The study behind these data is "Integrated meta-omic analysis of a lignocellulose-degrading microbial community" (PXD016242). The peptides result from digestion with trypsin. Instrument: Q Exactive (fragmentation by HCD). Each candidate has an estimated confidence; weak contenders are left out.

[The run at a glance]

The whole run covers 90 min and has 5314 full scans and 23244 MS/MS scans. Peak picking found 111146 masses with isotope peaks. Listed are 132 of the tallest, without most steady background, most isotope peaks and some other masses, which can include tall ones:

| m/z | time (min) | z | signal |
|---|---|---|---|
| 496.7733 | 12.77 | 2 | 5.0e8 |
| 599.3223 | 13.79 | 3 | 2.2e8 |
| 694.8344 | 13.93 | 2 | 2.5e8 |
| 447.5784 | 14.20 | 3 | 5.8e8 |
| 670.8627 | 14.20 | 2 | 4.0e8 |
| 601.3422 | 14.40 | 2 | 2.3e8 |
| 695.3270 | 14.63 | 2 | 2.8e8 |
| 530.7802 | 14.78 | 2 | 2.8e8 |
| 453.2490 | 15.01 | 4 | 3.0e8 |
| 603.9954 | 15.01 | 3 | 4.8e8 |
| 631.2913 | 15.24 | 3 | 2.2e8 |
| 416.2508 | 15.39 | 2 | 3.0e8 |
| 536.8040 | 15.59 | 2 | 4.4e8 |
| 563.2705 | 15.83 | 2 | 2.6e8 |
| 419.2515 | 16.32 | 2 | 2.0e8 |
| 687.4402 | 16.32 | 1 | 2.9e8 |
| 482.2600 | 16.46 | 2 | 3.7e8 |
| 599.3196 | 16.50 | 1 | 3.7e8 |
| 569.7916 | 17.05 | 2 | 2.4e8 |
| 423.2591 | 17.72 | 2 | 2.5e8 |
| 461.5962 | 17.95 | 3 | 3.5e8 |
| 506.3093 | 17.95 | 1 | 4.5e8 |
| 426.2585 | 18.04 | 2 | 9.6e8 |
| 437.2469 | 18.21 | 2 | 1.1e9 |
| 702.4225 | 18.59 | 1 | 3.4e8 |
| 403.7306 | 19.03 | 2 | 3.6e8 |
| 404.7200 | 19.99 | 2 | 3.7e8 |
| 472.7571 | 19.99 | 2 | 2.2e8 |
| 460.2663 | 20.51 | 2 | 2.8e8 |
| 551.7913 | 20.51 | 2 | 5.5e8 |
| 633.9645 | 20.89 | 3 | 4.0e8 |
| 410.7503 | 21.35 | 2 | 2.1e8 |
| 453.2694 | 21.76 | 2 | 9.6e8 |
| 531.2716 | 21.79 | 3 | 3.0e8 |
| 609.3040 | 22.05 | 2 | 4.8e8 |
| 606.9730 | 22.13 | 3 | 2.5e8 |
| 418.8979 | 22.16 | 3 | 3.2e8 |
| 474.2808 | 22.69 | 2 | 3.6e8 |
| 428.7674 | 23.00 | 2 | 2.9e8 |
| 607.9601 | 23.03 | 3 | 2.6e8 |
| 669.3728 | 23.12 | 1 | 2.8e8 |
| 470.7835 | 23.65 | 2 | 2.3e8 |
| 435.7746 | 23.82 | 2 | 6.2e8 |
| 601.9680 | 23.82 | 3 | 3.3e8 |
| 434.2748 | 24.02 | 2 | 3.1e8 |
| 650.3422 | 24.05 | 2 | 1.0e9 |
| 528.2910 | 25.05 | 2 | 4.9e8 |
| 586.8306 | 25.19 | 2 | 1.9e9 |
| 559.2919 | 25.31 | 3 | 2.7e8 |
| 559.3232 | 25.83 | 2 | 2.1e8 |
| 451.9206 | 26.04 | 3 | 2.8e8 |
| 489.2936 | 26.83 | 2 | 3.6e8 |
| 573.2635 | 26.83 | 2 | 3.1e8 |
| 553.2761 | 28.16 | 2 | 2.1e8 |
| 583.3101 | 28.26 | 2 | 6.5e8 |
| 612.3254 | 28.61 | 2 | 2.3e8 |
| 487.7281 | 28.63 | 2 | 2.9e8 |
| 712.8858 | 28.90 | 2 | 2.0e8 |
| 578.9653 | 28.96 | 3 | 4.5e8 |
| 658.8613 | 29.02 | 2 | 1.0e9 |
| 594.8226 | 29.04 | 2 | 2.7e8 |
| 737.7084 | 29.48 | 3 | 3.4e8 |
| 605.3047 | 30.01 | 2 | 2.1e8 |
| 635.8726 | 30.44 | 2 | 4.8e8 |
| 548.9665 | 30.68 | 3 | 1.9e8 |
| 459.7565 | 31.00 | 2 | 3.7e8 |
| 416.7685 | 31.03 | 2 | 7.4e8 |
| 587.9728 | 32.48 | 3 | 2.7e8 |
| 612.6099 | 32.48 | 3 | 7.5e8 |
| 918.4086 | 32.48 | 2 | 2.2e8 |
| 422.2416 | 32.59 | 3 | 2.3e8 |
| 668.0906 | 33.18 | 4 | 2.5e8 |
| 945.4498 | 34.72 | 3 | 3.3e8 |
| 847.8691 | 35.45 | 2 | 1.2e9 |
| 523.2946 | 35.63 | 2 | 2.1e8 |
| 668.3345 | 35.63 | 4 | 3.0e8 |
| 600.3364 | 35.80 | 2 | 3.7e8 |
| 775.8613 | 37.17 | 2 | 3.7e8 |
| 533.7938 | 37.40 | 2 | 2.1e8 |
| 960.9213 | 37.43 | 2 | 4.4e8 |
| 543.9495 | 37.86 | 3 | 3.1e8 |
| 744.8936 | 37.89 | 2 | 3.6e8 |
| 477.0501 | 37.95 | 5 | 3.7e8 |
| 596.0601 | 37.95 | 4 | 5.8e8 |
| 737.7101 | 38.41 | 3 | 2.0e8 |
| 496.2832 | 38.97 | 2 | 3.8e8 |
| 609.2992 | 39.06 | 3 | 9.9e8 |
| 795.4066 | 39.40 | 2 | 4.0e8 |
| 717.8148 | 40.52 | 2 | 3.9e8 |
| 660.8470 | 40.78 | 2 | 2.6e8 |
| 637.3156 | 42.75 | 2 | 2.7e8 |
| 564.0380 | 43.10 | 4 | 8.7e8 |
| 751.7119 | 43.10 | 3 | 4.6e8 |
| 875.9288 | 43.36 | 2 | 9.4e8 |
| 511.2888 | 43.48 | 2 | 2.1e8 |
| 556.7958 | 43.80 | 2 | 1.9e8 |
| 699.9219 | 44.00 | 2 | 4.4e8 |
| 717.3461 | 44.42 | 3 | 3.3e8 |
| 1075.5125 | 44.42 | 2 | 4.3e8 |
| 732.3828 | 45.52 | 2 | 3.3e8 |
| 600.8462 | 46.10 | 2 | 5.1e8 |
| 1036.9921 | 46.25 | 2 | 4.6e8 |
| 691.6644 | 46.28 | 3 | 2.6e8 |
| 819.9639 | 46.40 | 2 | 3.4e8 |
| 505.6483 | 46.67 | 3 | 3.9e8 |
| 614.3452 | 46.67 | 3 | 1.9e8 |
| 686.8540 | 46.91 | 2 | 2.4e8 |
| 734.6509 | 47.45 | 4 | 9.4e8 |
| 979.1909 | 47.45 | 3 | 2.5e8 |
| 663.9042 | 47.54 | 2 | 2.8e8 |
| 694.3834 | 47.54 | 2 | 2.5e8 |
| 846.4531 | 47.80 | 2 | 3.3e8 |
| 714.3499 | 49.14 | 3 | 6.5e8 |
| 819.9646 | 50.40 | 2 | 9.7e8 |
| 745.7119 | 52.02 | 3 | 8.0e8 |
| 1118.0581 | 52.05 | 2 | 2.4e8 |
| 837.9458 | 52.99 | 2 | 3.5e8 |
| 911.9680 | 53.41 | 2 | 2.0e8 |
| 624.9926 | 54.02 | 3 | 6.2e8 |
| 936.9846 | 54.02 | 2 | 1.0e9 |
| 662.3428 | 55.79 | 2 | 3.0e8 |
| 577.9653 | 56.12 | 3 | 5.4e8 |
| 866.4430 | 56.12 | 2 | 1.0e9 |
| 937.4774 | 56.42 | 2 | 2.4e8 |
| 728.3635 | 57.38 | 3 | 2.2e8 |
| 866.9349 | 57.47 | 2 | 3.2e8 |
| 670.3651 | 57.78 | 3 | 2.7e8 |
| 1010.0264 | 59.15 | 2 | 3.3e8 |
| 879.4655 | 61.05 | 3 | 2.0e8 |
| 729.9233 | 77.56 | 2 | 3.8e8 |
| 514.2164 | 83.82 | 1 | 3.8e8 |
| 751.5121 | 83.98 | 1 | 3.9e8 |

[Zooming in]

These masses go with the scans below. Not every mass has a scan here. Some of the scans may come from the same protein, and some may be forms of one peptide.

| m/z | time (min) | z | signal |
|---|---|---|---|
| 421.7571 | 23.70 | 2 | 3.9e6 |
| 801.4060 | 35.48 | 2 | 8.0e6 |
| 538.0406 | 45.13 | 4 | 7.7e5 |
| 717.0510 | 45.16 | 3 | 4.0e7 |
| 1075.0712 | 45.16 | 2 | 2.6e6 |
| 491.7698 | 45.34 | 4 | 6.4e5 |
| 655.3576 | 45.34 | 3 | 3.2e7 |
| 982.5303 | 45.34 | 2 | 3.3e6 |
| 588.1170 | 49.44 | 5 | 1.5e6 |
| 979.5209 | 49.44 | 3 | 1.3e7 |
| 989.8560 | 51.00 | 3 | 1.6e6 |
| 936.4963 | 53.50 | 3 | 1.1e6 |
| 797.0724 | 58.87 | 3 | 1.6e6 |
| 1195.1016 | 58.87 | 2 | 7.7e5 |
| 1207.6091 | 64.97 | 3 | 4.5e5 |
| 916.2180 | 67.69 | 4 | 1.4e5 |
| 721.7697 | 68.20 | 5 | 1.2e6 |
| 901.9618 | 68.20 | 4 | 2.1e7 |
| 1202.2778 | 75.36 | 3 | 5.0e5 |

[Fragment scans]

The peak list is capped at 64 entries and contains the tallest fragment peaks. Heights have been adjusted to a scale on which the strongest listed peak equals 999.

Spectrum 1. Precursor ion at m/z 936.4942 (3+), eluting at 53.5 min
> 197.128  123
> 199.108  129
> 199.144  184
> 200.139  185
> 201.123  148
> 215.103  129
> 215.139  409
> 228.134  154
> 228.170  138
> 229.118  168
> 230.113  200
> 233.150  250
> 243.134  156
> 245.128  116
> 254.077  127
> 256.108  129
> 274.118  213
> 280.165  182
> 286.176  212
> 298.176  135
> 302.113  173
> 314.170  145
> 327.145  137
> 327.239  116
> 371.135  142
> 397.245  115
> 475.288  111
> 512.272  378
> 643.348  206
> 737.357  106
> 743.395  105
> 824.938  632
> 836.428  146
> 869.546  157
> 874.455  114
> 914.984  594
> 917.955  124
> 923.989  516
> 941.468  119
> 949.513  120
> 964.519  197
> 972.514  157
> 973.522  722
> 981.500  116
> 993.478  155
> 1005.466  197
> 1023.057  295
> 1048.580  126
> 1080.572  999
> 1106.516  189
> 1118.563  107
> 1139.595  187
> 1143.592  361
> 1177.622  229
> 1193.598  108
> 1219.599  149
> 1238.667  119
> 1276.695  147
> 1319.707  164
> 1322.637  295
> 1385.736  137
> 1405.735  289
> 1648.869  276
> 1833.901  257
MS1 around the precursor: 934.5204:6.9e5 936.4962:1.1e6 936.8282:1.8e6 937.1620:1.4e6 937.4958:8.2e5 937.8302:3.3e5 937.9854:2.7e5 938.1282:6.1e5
Assigned peaks: {"y2 +LT": 233.150, "b2 +VV": 199.144, "b3 +K": 327.239, "b9": 972.514, "b12 +PHI": 1319.707, "b15 +TVE": 1648.869, "b15++": 824.938, "b17++ +PT": 923.989, "b18++ +V": 973.522, "b19++ +V": 1023.057, "b20++ +D": 1080.572, "y2-H2O": 215.139, "y3-H2O": 286.176, "b17-H2O++": 914.984, "b18-H2O++": 964.519, "int PT": 199.108, "int TV": 201.123, "int VD": 215.103, "int VK": 228.170, "int VE": 229.118, "int SAA": 230.113, "int PF": 245.128, "int WS-H2O": 256.108, "int WS": 274.118, "int PTV-H2O": 280.165, "int PTV": 298.176, "int DW": 302.113, "int VVD": 314.170, "int PTVV": 397.245, "int PTVVD": 512.272}
Putative IDs:
* VVKPFTDANPHITVEPTVVDWSAALT, 90%
Source protein: Extracellular solute-binding protein family 1 (Cthe_1020, A3DE73, Acetivibrio thermocellus)

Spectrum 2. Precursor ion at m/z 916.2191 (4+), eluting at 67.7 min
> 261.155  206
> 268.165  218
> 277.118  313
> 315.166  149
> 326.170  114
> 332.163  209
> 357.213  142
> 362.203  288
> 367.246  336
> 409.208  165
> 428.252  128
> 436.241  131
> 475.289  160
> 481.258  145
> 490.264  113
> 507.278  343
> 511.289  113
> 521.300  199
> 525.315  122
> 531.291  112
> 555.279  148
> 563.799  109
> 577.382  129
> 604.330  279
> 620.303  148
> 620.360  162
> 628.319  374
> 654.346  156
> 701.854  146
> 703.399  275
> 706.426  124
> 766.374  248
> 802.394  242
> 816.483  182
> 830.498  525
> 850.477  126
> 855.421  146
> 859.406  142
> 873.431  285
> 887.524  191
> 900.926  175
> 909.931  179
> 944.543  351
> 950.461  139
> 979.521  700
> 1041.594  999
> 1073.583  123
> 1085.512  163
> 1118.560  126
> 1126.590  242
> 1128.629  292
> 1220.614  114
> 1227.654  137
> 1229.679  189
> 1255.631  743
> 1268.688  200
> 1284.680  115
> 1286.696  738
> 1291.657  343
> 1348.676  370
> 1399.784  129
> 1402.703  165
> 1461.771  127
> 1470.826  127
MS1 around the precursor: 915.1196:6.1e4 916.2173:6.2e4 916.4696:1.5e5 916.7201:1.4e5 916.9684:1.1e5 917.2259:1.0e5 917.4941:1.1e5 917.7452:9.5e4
Assigned peaks: none
Putative IDs: none found

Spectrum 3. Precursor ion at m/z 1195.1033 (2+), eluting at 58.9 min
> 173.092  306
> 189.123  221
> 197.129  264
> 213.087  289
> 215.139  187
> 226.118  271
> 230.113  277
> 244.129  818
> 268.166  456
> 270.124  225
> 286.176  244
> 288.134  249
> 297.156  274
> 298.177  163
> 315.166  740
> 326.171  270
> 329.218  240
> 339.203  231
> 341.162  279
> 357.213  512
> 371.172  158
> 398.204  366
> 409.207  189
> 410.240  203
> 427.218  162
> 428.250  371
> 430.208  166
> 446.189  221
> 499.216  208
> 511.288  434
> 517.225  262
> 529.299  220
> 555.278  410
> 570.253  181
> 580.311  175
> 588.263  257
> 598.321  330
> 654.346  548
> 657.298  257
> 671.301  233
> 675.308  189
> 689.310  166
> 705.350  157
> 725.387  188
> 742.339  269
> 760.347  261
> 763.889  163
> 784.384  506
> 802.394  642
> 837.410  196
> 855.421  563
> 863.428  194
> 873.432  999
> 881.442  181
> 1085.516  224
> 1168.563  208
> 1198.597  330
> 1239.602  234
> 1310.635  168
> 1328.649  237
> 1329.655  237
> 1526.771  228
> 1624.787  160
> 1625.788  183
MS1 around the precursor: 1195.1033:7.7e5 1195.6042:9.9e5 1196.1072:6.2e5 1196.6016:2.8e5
Assigned peaks: {"y2 +IG": 189.123, "y9": 863.428, "b2 +IT": 215.139, "b3 +A": 286.176, "b4 +A": 357.213, "b5 +A": 428.250, "b6 +T": 529.299, "b9 +SGE": 802.394, "b10 +A": 873.432, "b12 +PD": 1085.516, "b13 +I": 1198.597, "b16 +TQV": 1526.771, "b2-H2O": 197.129, "b3-H2O": 268.166, "b4-H2O": 339.203, "b5-H2O": 410.240, "b6-H2O": 511.288, "b7-H2O": 598.321, "b9-H2O": 784.384, "b10-H2O": 855.421, "a4": 329.218, "int TAA-H2O": 226.118, "int TAA": 244.129, "int TAAA": 315.166, "int PDI": 326.171, "int PDIT": 427.218, "int WTAA": 430.208, "int PDITQ": 555.278, "int PDITQV": 654.346}
Putative IDs:
* ITAAATSGEAPDITQVGSTWTAAIG, 90%
Source protein: Extracellular solute-binding protein family 1 (Cthe_1020, A3DE73, Acetivibrio thermocellus)

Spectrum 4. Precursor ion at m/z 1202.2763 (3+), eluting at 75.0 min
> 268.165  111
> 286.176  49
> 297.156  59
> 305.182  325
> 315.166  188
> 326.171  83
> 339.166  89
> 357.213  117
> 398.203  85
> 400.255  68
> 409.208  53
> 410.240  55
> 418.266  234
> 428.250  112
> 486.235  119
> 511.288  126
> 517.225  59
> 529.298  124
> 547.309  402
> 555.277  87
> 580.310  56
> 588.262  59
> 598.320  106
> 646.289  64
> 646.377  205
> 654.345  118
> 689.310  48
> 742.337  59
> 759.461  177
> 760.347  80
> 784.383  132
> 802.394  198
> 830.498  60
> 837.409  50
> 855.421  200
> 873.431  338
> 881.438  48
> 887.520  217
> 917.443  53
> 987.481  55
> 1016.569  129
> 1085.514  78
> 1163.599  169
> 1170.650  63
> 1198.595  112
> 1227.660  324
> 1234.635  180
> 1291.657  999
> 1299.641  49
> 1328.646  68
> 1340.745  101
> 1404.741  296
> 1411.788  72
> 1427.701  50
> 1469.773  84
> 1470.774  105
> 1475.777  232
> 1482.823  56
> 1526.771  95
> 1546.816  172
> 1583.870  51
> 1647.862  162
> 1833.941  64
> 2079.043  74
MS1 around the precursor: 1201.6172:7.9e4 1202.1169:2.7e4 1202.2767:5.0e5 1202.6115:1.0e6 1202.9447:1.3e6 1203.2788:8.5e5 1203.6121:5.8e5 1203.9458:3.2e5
Against scan 3, this peptide measures about 1215.62 Da heavier. The peaks in common include scan 3's b4, b5, b6, b9, b10, b12, b13 and b16. Shifted by that mass: that scan's y2 to 1404.741 (y14 here), y9 to 2079.043 (y21 here).
Assigned peaks: {"y3 +TGK": 305.182, "y4 +L": 418.266, "y5 +E": 547.309, "y6 +V": 646.377, "y7 +L": 759.461, "y8 +A": 830.498, "y9 +G": 887.520, "y10 +E": 1016.569, "y11 +M[Oxidation]": 1163.599, "y12 +A": 1234.635, "y13 +G": 1291.657, "y14 +I": 1404.741, "y15 +A": 1475.777, "y16 +A": 1546.816, "y17 +T": 1647.862, "y18 +W": 1833.941, "y21 +GST": 2079.043, "b3 +ITA": 286.176, "b4 +A": 357.213, "b5 +A": 428.250, "b6 +T": 529.298, "b9 +SGE": 802.394, "b10 +A": 873.431, "b12 +PD": 1085.514, "b13 +I": 1198.595, "b14 +T": 1299.641, "b15 +Q": 1427.701, "b16 +V": 1526.771, "y4-H2O": 400.255, "y13-CH4SO": 1227.660, "y14-CH4SO": 1340.745, "y15-CH4SO": 1411.788, "y16-CH4SO": 1482.823, "y17-CH4SO": 1583.870, "b3-H2O": 268.165, "b5-H2O": 410.240, "b6-H2O": 511.288, "b7-H2O": 598.320, "b9-H2O": 784.383, "b10-H2O": 855.421, "int TAAA": 315.166, "int PDI": 326.171, "int PDITQ": 555.277, "int PDITQV": 654.345}
Putative IDs:
* ITAAATSGEAPDITQVGSTWTAAIGAM[Oxidation]EGALVELTGK, 99%
Source protein: Extracellular solute-binding protein family 1 (Cthe_1020, A3DE73, Acetivibrio thermocellus)

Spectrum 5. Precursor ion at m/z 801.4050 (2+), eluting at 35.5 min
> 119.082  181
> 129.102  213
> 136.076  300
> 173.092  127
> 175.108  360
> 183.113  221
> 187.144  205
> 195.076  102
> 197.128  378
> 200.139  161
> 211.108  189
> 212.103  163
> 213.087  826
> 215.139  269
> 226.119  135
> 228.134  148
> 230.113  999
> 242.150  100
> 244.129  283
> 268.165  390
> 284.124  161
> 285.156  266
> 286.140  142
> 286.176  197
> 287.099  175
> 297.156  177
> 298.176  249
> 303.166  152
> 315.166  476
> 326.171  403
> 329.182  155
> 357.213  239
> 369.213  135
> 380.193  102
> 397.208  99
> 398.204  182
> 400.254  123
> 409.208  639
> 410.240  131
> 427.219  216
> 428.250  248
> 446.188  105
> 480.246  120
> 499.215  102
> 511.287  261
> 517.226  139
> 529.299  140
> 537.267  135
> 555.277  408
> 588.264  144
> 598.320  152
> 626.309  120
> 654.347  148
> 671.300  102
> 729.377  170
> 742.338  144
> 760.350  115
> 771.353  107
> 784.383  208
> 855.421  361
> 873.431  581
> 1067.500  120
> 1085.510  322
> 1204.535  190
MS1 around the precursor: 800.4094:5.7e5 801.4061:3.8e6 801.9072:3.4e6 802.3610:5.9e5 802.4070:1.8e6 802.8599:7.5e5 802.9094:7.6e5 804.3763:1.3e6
Compared with scan 3, the neutral mass is about 787.40 Da lighter. Shared peaks include that scan's b2, b3, b4, b5, b6, b10 and b12.
Assigned peaks: {"y2 +VG": 175.108, "y3 +Q": 303.166, "y7": 729.377, "b2 +IT": 215.139, "b3 +A": 286.176, "b4 +A": 357.213, "b5 +A": 428.250, "b6 +T": 529.299, "b10": 873.431, "b12 +PD": 1085.510, "y3-H2O": 285.156, "y3-NH3": 286.140, "b2-H2O": 197.128, "b3-H2O": 268.165, "b5-H2O": 410.240, "b6-H2O": 511.287, "b7-H2O": 598.320, "b9-H2O": 784.383, "b10-H2O": 855.421, "b12-H2O": 1067.500, "a2": 187.144, "a5": 400.254, "int TAA-H2O": 226.119, "int TAA": 244.129, "int APD": 284.124, "int TAAA": 315.166, "int PDI": 326.171, "int TQV": 329.182, "int APDI": 397.208, "int PDIT": 427.219, "int PDITQ": 555.277, "int PDITQV": 654.347}
Putative IDs:
* ITAAATSGEAPDITQVG, 99%
Source protein: Extracellular solute-binding protein family 1 (Cthe_1020, A3DE73, Acetivibrio thermocellus)

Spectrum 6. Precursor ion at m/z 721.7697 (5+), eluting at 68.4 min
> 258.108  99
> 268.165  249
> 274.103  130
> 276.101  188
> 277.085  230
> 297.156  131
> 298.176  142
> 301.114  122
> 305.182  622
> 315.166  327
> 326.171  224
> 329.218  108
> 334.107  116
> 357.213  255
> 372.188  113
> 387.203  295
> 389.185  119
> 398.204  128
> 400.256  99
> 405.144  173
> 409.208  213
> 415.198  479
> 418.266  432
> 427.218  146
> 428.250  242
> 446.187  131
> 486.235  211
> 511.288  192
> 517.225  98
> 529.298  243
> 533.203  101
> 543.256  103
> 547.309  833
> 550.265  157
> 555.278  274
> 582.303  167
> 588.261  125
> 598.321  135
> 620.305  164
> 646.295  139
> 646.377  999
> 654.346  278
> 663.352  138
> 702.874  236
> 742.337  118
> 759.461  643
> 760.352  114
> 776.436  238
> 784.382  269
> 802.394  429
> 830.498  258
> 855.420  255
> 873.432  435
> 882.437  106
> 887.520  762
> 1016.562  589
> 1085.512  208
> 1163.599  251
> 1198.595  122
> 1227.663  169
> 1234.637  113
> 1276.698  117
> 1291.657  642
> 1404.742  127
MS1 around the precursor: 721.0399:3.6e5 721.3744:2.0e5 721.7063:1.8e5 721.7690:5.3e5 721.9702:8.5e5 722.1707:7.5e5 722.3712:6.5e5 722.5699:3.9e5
Same neutral mass as scan 4, in a different charge state, but 7 min earlier. Shared peaks include scan 4's y7, y8, y9, y10, y11, y12, y13 and y14.
Assigned peaks: {"y3 +TGK": 305.182, "y4 +L": 418.266, "y5 +E": 547.309, "y6 +V": 646.377, "y7 +L": 759.461, "y8 +A": 830.498, "y9 +G": 887.520, "y10 +E": 1016.562, "y11 +M[Oxidation]": 1163.599, "y11++": 582.303, "y12 +A": 1234.637, "y13 +G": 1291.657, "y14 +I": 1404.742, "y14++": 702.874, "b4": 357.213, "b5 +A": 428.250, "b6 +T": 529.298, "b9 +SGE": 802.394, "b10 +A": 873.432, "b12 +PD": 1085.512, "b13 +I": 1198.595, "y4-H2O": 400.256, "y13-CH4SO": 1227.663, "b3-H2O": 268.165, "b6-H2O": 511.288, "b7-H2O": 598.321, "b9-H2O": 784.382, "b10-H2O": 855.420, "a4": 329.218, "int GEA": 258.108, "int SGE": 274.103, "int GAM[Oxidation]": 276.101, "int M[Oxidation]E": 277.085, "int TAAA": 315.166, "int PDI": 326.171, "int M[Oxidation]EG": 334.107, "int QVGS": 372.188, "int TWT": 389.185, "int GAM[Oxidation]E": 405.144, "int PDIT": 427.218, "int PDITQ": 555.278, "int PDITQV": 654.346}
Putative IDs:
* ITAAATSGEAPDITQVGSTWTAAIGAM[Oxidation]EGALVELTGK, 99%
Source protein: Extracellular solute-binding protein family 1 (Cthe_1020, A3DE73, Acetivibrio thermocellus)

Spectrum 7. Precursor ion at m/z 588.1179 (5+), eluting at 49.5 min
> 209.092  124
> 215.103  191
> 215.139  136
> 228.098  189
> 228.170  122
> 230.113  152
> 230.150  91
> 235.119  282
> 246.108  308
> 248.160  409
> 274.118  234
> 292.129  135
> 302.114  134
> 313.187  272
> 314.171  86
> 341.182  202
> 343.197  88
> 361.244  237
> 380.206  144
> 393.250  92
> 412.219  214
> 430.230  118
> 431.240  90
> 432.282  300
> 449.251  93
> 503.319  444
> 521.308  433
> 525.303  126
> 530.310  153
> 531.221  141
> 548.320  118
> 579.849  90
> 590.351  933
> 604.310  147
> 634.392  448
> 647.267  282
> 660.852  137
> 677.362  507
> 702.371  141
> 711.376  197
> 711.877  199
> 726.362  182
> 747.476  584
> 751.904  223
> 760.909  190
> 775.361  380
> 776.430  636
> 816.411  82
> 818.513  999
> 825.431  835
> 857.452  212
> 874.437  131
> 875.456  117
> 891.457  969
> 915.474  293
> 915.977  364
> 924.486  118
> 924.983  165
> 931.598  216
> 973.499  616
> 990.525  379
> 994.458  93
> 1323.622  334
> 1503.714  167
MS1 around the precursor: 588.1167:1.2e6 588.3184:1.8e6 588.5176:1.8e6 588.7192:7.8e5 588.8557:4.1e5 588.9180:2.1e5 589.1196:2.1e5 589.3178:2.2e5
Assigned peaks: {"y2 +TK": 248.160, "y3 +L": 361.244, "y4 +A": 432.282, "y5 +A": 503.319, "y6 +S": 590.351, "y7 +W": 776.430, "y8 +D": 891.457, "y9 +V": 990.525, "b9": 973.499, "b11++ +PH": 604.310, "b12++ +I": 660.852, "b13++ +T": 711.376, "b14++ +V": 760.909, "b15++ +E": 825.431, "b17++ +PT": 924.486, "y2-H2O": 230.150, "y7-NH3++": 380.206, "y8-NH3": 874.437, "b13-H2O++": 702.371, "b14-H2O++": 751.904, "b17-H2O++": 915.474, "int VD": 215.103, "int IT": 215.139, "int VK": 228.170, "int SAA": 230.113, "int PH": 235.119, "int WS": 274.118, "int DW": 302.114, "int VVD": 314.171, "int SAAL": 343.197, "int PHIT": 449.251, "int PHITV": 548.320, "int PFTDAN[Deamidated]": 647.267, "int PHITVE": 677.362, "b13++ isotope": 711.877, "b17-H2O++ isotope": 915.977, "b17++ isotope": 924.983}
Putative IDs:
* VVKPFTDAN[Deamidated]PHITVEPTVVDWSAALTK, 85%
Source protein: Extracellular solute-binding protein family 1 (Cthe_1020, A3DE73, Acetivibrio thermocellus)

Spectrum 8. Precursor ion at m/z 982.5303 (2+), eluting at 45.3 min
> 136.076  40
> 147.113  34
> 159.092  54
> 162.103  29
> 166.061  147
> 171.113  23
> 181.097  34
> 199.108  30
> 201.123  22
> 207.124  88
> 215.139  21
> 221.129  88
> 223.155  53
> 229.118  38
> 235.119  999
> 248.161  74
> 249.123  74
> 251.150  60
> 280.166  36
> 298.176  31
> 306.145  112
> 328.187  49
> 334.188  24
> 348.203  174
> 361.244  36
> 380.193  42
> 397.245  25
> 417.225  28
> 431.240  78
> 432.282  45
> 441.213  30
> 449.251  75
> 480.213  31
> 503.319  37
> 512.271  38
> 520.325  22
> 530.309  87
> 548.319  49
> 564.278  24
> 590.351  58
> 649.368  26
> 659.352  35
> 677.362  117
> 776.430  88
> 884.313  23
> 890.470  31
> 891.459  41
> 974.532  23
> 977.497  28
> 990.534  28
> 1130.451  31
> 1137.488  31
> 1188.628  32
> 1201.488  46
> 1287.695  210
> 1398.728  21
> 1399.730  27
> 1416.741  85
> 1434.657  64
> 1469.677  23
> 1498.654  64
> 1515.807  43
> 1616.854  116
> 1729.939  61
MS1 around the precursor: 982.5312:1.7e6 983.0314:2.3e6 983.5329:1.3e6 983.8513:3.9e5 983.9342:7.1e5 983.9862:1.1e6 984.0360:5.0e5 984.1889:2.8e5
Against scan 7, this peptide measures about 972.51 Da lighter. Recurring here: scan 7's y2, y3, y4, y5, y6, y7, y8 and y9.
Assigned peaks: {"y1 +K": 147.113, "y2 +T": 248.161, "y3 +L": 361.244, "y4 +A": 432.282, "y5 +A": 503.319, "y6 +S": 590.351, "y7 +W": 776.430, "y8 +D": 891.459, "y9 +V": 990.534, "y12 +PTV": 1287.695, "y13 +E": 1416.741, "y14 +V": 1515.807, "y15 +T": 1616.854, "y16 +I": 1729.939, "b2 +PH": 235.119, "b3 +I": 348.203, "b4 +T": 449.251, "b5 +V": 548.319, "b6 +E": 677.362, "b9 +PTV": 974.532, "b11 +VD": 1188.628, "y13-H2O": 1398.728, "b4-H2O": 431.240, "b5-H2O": 530.309, "b6-H2O": 659.352, "a2": 207.124, "a5": 520.325, "a6": 649.368, "int PT-CO": 171.113, "int PT-H2O": 181.097, "int PT": 199.108, "int TV": 201.123, "int IT": 215.139, "int HI-CO": 223.155, "int VE": 229.118, "int HI": 251.150, "int PTV-H2O": 280.166, "int PTV": 298.176, "int PTVV": 397.245, "int PTVVD": 512.271, "immonium W": 159.092, "y13-H2O isotope": 1399.730}
Putative IDs:
* PHITVEPTVVDWSAALTK, 99%
Source protein: Extracellular solute-binding protein family 1 (Cthe_1020, A3DE73, Acetivibrio thermocellus)

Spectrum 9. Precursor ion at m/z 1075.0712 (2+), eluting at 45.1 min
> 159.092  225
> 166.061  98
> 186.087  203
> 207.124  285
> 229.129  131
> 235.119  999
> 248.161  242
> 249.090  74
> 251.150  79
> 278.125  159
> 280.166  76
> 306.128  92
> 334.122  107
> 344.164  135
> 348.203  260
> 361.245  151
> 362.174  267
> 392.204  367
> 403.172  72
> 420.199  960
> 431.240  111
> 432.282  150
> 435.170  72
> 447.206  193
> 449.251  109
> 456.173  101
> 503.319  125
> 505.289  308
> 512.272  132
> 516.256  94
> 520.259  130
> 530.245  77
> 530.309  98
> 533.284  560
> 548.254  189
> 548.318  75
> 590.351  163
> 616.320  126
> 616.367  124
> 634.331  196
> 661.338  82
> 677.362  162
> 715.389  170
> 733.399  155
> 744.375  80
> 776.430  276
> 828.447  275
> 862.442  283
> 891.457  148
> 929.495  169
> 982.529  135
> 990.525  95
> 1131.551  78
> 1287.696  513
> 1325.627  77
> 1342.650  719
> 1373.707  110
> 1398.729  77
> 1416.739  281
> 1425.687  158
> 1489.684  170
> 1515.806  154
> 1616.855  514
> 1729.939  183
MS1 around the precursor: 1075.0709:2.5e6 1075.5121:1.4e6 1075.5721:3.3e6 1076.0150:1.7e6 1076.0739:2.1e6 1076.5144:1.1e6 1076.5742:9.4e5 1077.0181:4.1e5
Compared with scan 8, this peptide measures about 185.08 Da heavier. Shared peaks include that scan's y7, y8, y9, y12, y13, y14, y15 and y16. Moved by the same mass: that scan's b2 to 420.199 (b4 here), b3 to 533.284 (b5 here), b4 to 634.331 (b6 here), b5 to 733.399 (b7 here), b6 to 862.442 (b8 here).
Assigned peaks: {"y2 +TK": 248.161, "y3 +L": 361.245, "y4 +A": 432.282, "y5 +A": 503.319, "y6 +S": 590.351, "y7 +W": 776.430, "y8 +D": 891.457, "y9 +V": 990.525, "y12 +PTV": 1287.696, "y13 +E": 1416.739, "y14 +V": 1515.806, "y15 +T": 1616.855, "y16 +I": 1729.939, "y18++ +PH": 982.529, "b2 +AN": 186.087, "b4 +PH": 420.199, "b5 +I": 533.284, "b6 +T": 634.331, "b7 +V": 733.399, "b8 +E": 862.442, "b13": 1373.707, "y13-H2O": 1398.729, "b4-NH3": 403.172, "b5-NH3": 516.256, "b6-H2O": 616.320, "b7-H2O": 715.389, "a4": 392.204, "a5": 505.289, "int PH-CO": 207.124, "int PH": 235.119, "int HI": 251.150, "int PHI": 348.203, "int PHIT": 449.251, "int PTVVD": 512.272, "int PHITV": 548.318, "int PHITVE": 677.362, "immonium W": 159.092}
Putative IDs:
* ANPHITVEPTVVDWSAALTK, 99%
Source protein: Extracellular solute-binding protein family 1 (Cthe_1020, A3DE73, Acetivibrio thermocellus)

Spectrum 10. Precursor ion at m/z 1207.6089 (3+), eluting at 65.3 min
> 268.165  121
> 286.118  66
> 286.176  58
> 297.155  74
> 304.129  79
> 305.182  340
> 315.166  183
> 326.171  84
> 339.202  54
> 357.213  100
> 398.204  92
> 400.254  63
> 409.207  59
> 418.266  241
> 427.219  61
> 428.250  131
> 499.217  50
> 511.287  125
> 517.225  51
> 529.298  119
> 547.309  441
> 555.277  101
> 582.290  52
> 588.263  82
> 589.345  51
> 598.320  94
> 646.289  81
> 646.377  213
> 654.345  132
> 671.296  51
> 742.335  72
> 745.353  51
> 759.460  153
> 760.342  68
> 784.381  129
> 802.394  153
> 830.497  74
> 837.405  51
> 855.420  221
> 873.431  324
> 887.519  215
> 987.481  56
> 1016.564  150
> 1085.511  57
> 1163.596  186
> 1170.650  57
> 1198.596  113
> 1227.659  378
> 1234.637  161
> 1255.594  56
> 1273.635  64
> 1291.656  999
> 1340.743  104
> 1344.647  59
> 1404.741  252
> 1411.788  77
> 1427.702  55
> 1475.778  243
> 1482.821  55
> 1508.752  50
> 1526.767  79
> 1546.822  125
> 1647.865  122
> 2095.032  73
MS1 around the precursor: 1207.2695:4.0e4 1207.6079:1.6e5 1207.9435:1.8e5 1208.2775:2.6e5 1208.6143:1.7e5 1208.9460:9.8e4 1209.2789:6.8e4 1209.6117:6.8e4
Assigned peaks: {"y3 +TGK": 305.182, "y4 +L": 418.266, "y5 +E": 547.309, "y6 +V": 646.377, "y7 +L": 759.460, "y8 +A": 830.497, "y9 +G": 887.519, "y10 +E": 1016.564, "y21": 2095.032, "b3 +ITA": 286.176, "b4 +A": 357.213, "b5 +A": 428.250, "b6 +T": 529.298, "b9 +SGE": 802.394, "b10 +A": 873.431, "b12 +PD": 1085.511, "b13 +I": 1198.596, "b15 +TQ": 1427.702, "b16 +V": 1526.767, "y4-H2O": 400.254, "b3-H2O": 268.165, "b4-H2O": 339.202, "b6-H2O": 511.287, "b7-H2O": 598.320, "b9-H2O": 784.381, "b10-H2O": 855.420, "b16-H2O": 1508.752, "int TAAA": 315.166, "int PDI": 326.171, "int PDIT": 427.219, "int PDITQ": 555.277, "int PDITQV": 654.345}
Putative IDs:
* ITAAATSGEAPDITQVGSTW[Dioxidation]TAAIGAMEGALVELTGK, 45%
* ITAAATSGEAPDITQVGSTWTAAIGAM[Dioxidation]EGALVELTGK, 40%
Source protein: Extracellular solute-binding protein family 1 (Cthe_1020, A3DE73, Acetivibrio thermocellus)

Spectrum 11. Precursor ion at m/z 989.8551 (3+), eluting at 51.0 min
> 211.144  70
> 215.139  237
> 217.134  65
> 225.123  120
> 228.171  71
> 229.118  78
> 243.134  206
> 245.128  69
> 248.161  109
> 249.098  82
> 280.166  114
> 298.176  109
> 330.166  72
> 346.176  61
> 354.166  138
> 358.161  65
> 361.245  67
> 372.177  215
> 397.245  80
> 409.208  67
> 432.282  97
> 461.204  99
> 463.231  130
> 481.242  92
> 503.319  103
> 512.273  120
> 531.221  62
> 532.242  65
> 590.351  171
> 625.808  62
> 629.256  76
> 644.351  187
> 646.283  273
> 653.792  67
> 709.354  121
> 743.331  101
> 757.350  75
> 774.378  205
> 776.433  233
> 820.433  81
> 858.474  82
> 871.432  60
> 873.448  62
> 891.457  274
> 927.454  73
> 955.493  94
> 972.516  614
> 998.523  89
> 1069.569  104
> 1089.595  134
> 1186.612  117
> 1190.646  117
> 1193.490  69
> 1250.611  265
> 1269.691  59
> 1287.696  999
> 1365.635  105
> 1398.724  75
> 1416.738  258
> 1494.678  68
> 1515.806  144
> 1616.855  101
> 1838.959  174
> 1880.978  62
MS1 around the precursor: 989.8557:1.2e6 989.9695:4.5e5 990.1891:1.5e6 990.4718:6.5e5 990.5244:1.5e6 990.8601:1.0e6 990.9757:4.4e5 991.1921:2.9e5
Assigned peaks: none
Putative IDs: unassigned

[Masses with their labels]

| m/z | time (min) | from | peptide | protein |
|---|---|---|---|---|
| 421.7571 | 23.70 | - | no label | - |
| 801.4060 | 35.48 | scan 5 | ITAAATSGEAPDITQVG | Extracellular solute-binding protein family 1 (A3DE73) |
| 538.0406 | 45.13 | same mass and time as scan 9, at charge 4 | ANPHITVEPTVVDWSAALTK | Extracellular solute-binding protein family 1 (A3DE73) |
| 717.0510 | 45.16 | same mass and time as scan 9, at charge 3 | ANPHITVEPTVVDWSAALTK | Extracellular solute-binding protein family 1 (A3DE73) |
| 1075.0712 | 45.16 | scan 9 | ANPHITVEPTVVDWSAALTK | Extracellular solute-binding protein family 1 (A3DE73) |
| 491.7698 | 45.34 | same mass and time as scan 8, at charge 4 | PHITVEPTVVDWSAALTK | Extracellular solute-binding protein family 1 (A3DE73) |
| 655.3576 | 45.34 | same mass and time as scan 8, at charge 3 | PHITVEPTVVDWSAALTK | Extracellular solute-binding protein family 1 (A3DE73) |
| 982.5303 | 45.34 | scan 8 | PHITVEPTVVDWSAALTK | Extracellular solute-binding protein family 1 (A3DE73) |
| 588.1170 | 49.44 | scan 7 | VVKPFTDAN[Deamidated]PHITVEPTVVDWSAALTK | Extracellular solute-binding protein family 1 (A3DE73) |
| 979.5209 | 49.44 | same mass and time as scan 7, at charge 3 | VVKPFTDAN[Deamidated]PHITVEPTVVDWSAALTK | Extracellular solute-binding protein family 1 (A3DE73) |
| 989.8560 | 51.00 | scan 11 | no label | - |
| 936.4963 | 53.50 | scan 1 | VVKPFTDANPHITVEPTVVDWSAALT | Extracellular solute-binding protein family 1 (A3DE73) |
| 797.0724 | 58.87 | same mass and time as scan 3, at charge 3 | ITAAATSGEAPDITQVGSTWTAAIG | Extracellular solute-binding protein family 1 (A3DE73) |
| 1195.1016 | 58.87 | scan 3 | ITAAATSGEAPDITQVGSTWTAAIG | Extracellular solute-binding protein family 1 (A3DE73) |
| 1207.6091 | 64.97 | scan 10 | ITAAATSGEAPDITQVGSTW[Dioxidation]TAAIGAMEGALVELTGK (site uncertain) | Extracellular solute-binding protein family 1 (A3DE73) |
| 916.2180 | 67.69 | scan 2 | no label | - |
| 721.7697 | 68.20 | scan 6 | ITAAATSGEAPDITQVGSTWTAAIGAM[Oxidation]EGALVELTGK | Extracellular solute-binding protein family 1 (A3DE73) |
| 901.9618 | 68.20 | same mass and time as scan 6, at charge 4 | ITAAATSGEAPDITQVGSTWTAAIGAM[Oxidation]EGALVELTGK | Extracellular solute-binding protein family 1 (A3DE73) |
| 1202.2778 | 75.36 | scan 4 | ITAAATSGEAPDITQVGSTWTAAIGAM[Oxidation]EGALVELTGK | Extracellular solute-binding protein family 1 (A3DE73) |

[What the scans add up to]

- Scans 1, 3, 4, 5, 6, 7, 8, 9 and 10: 7 peptides of Extracellular solute-binding protein family 1 (Cthe_1020, A3DE73, Acetivibrio thermocellus). These scans cover residues 70-133 of its 459 residues.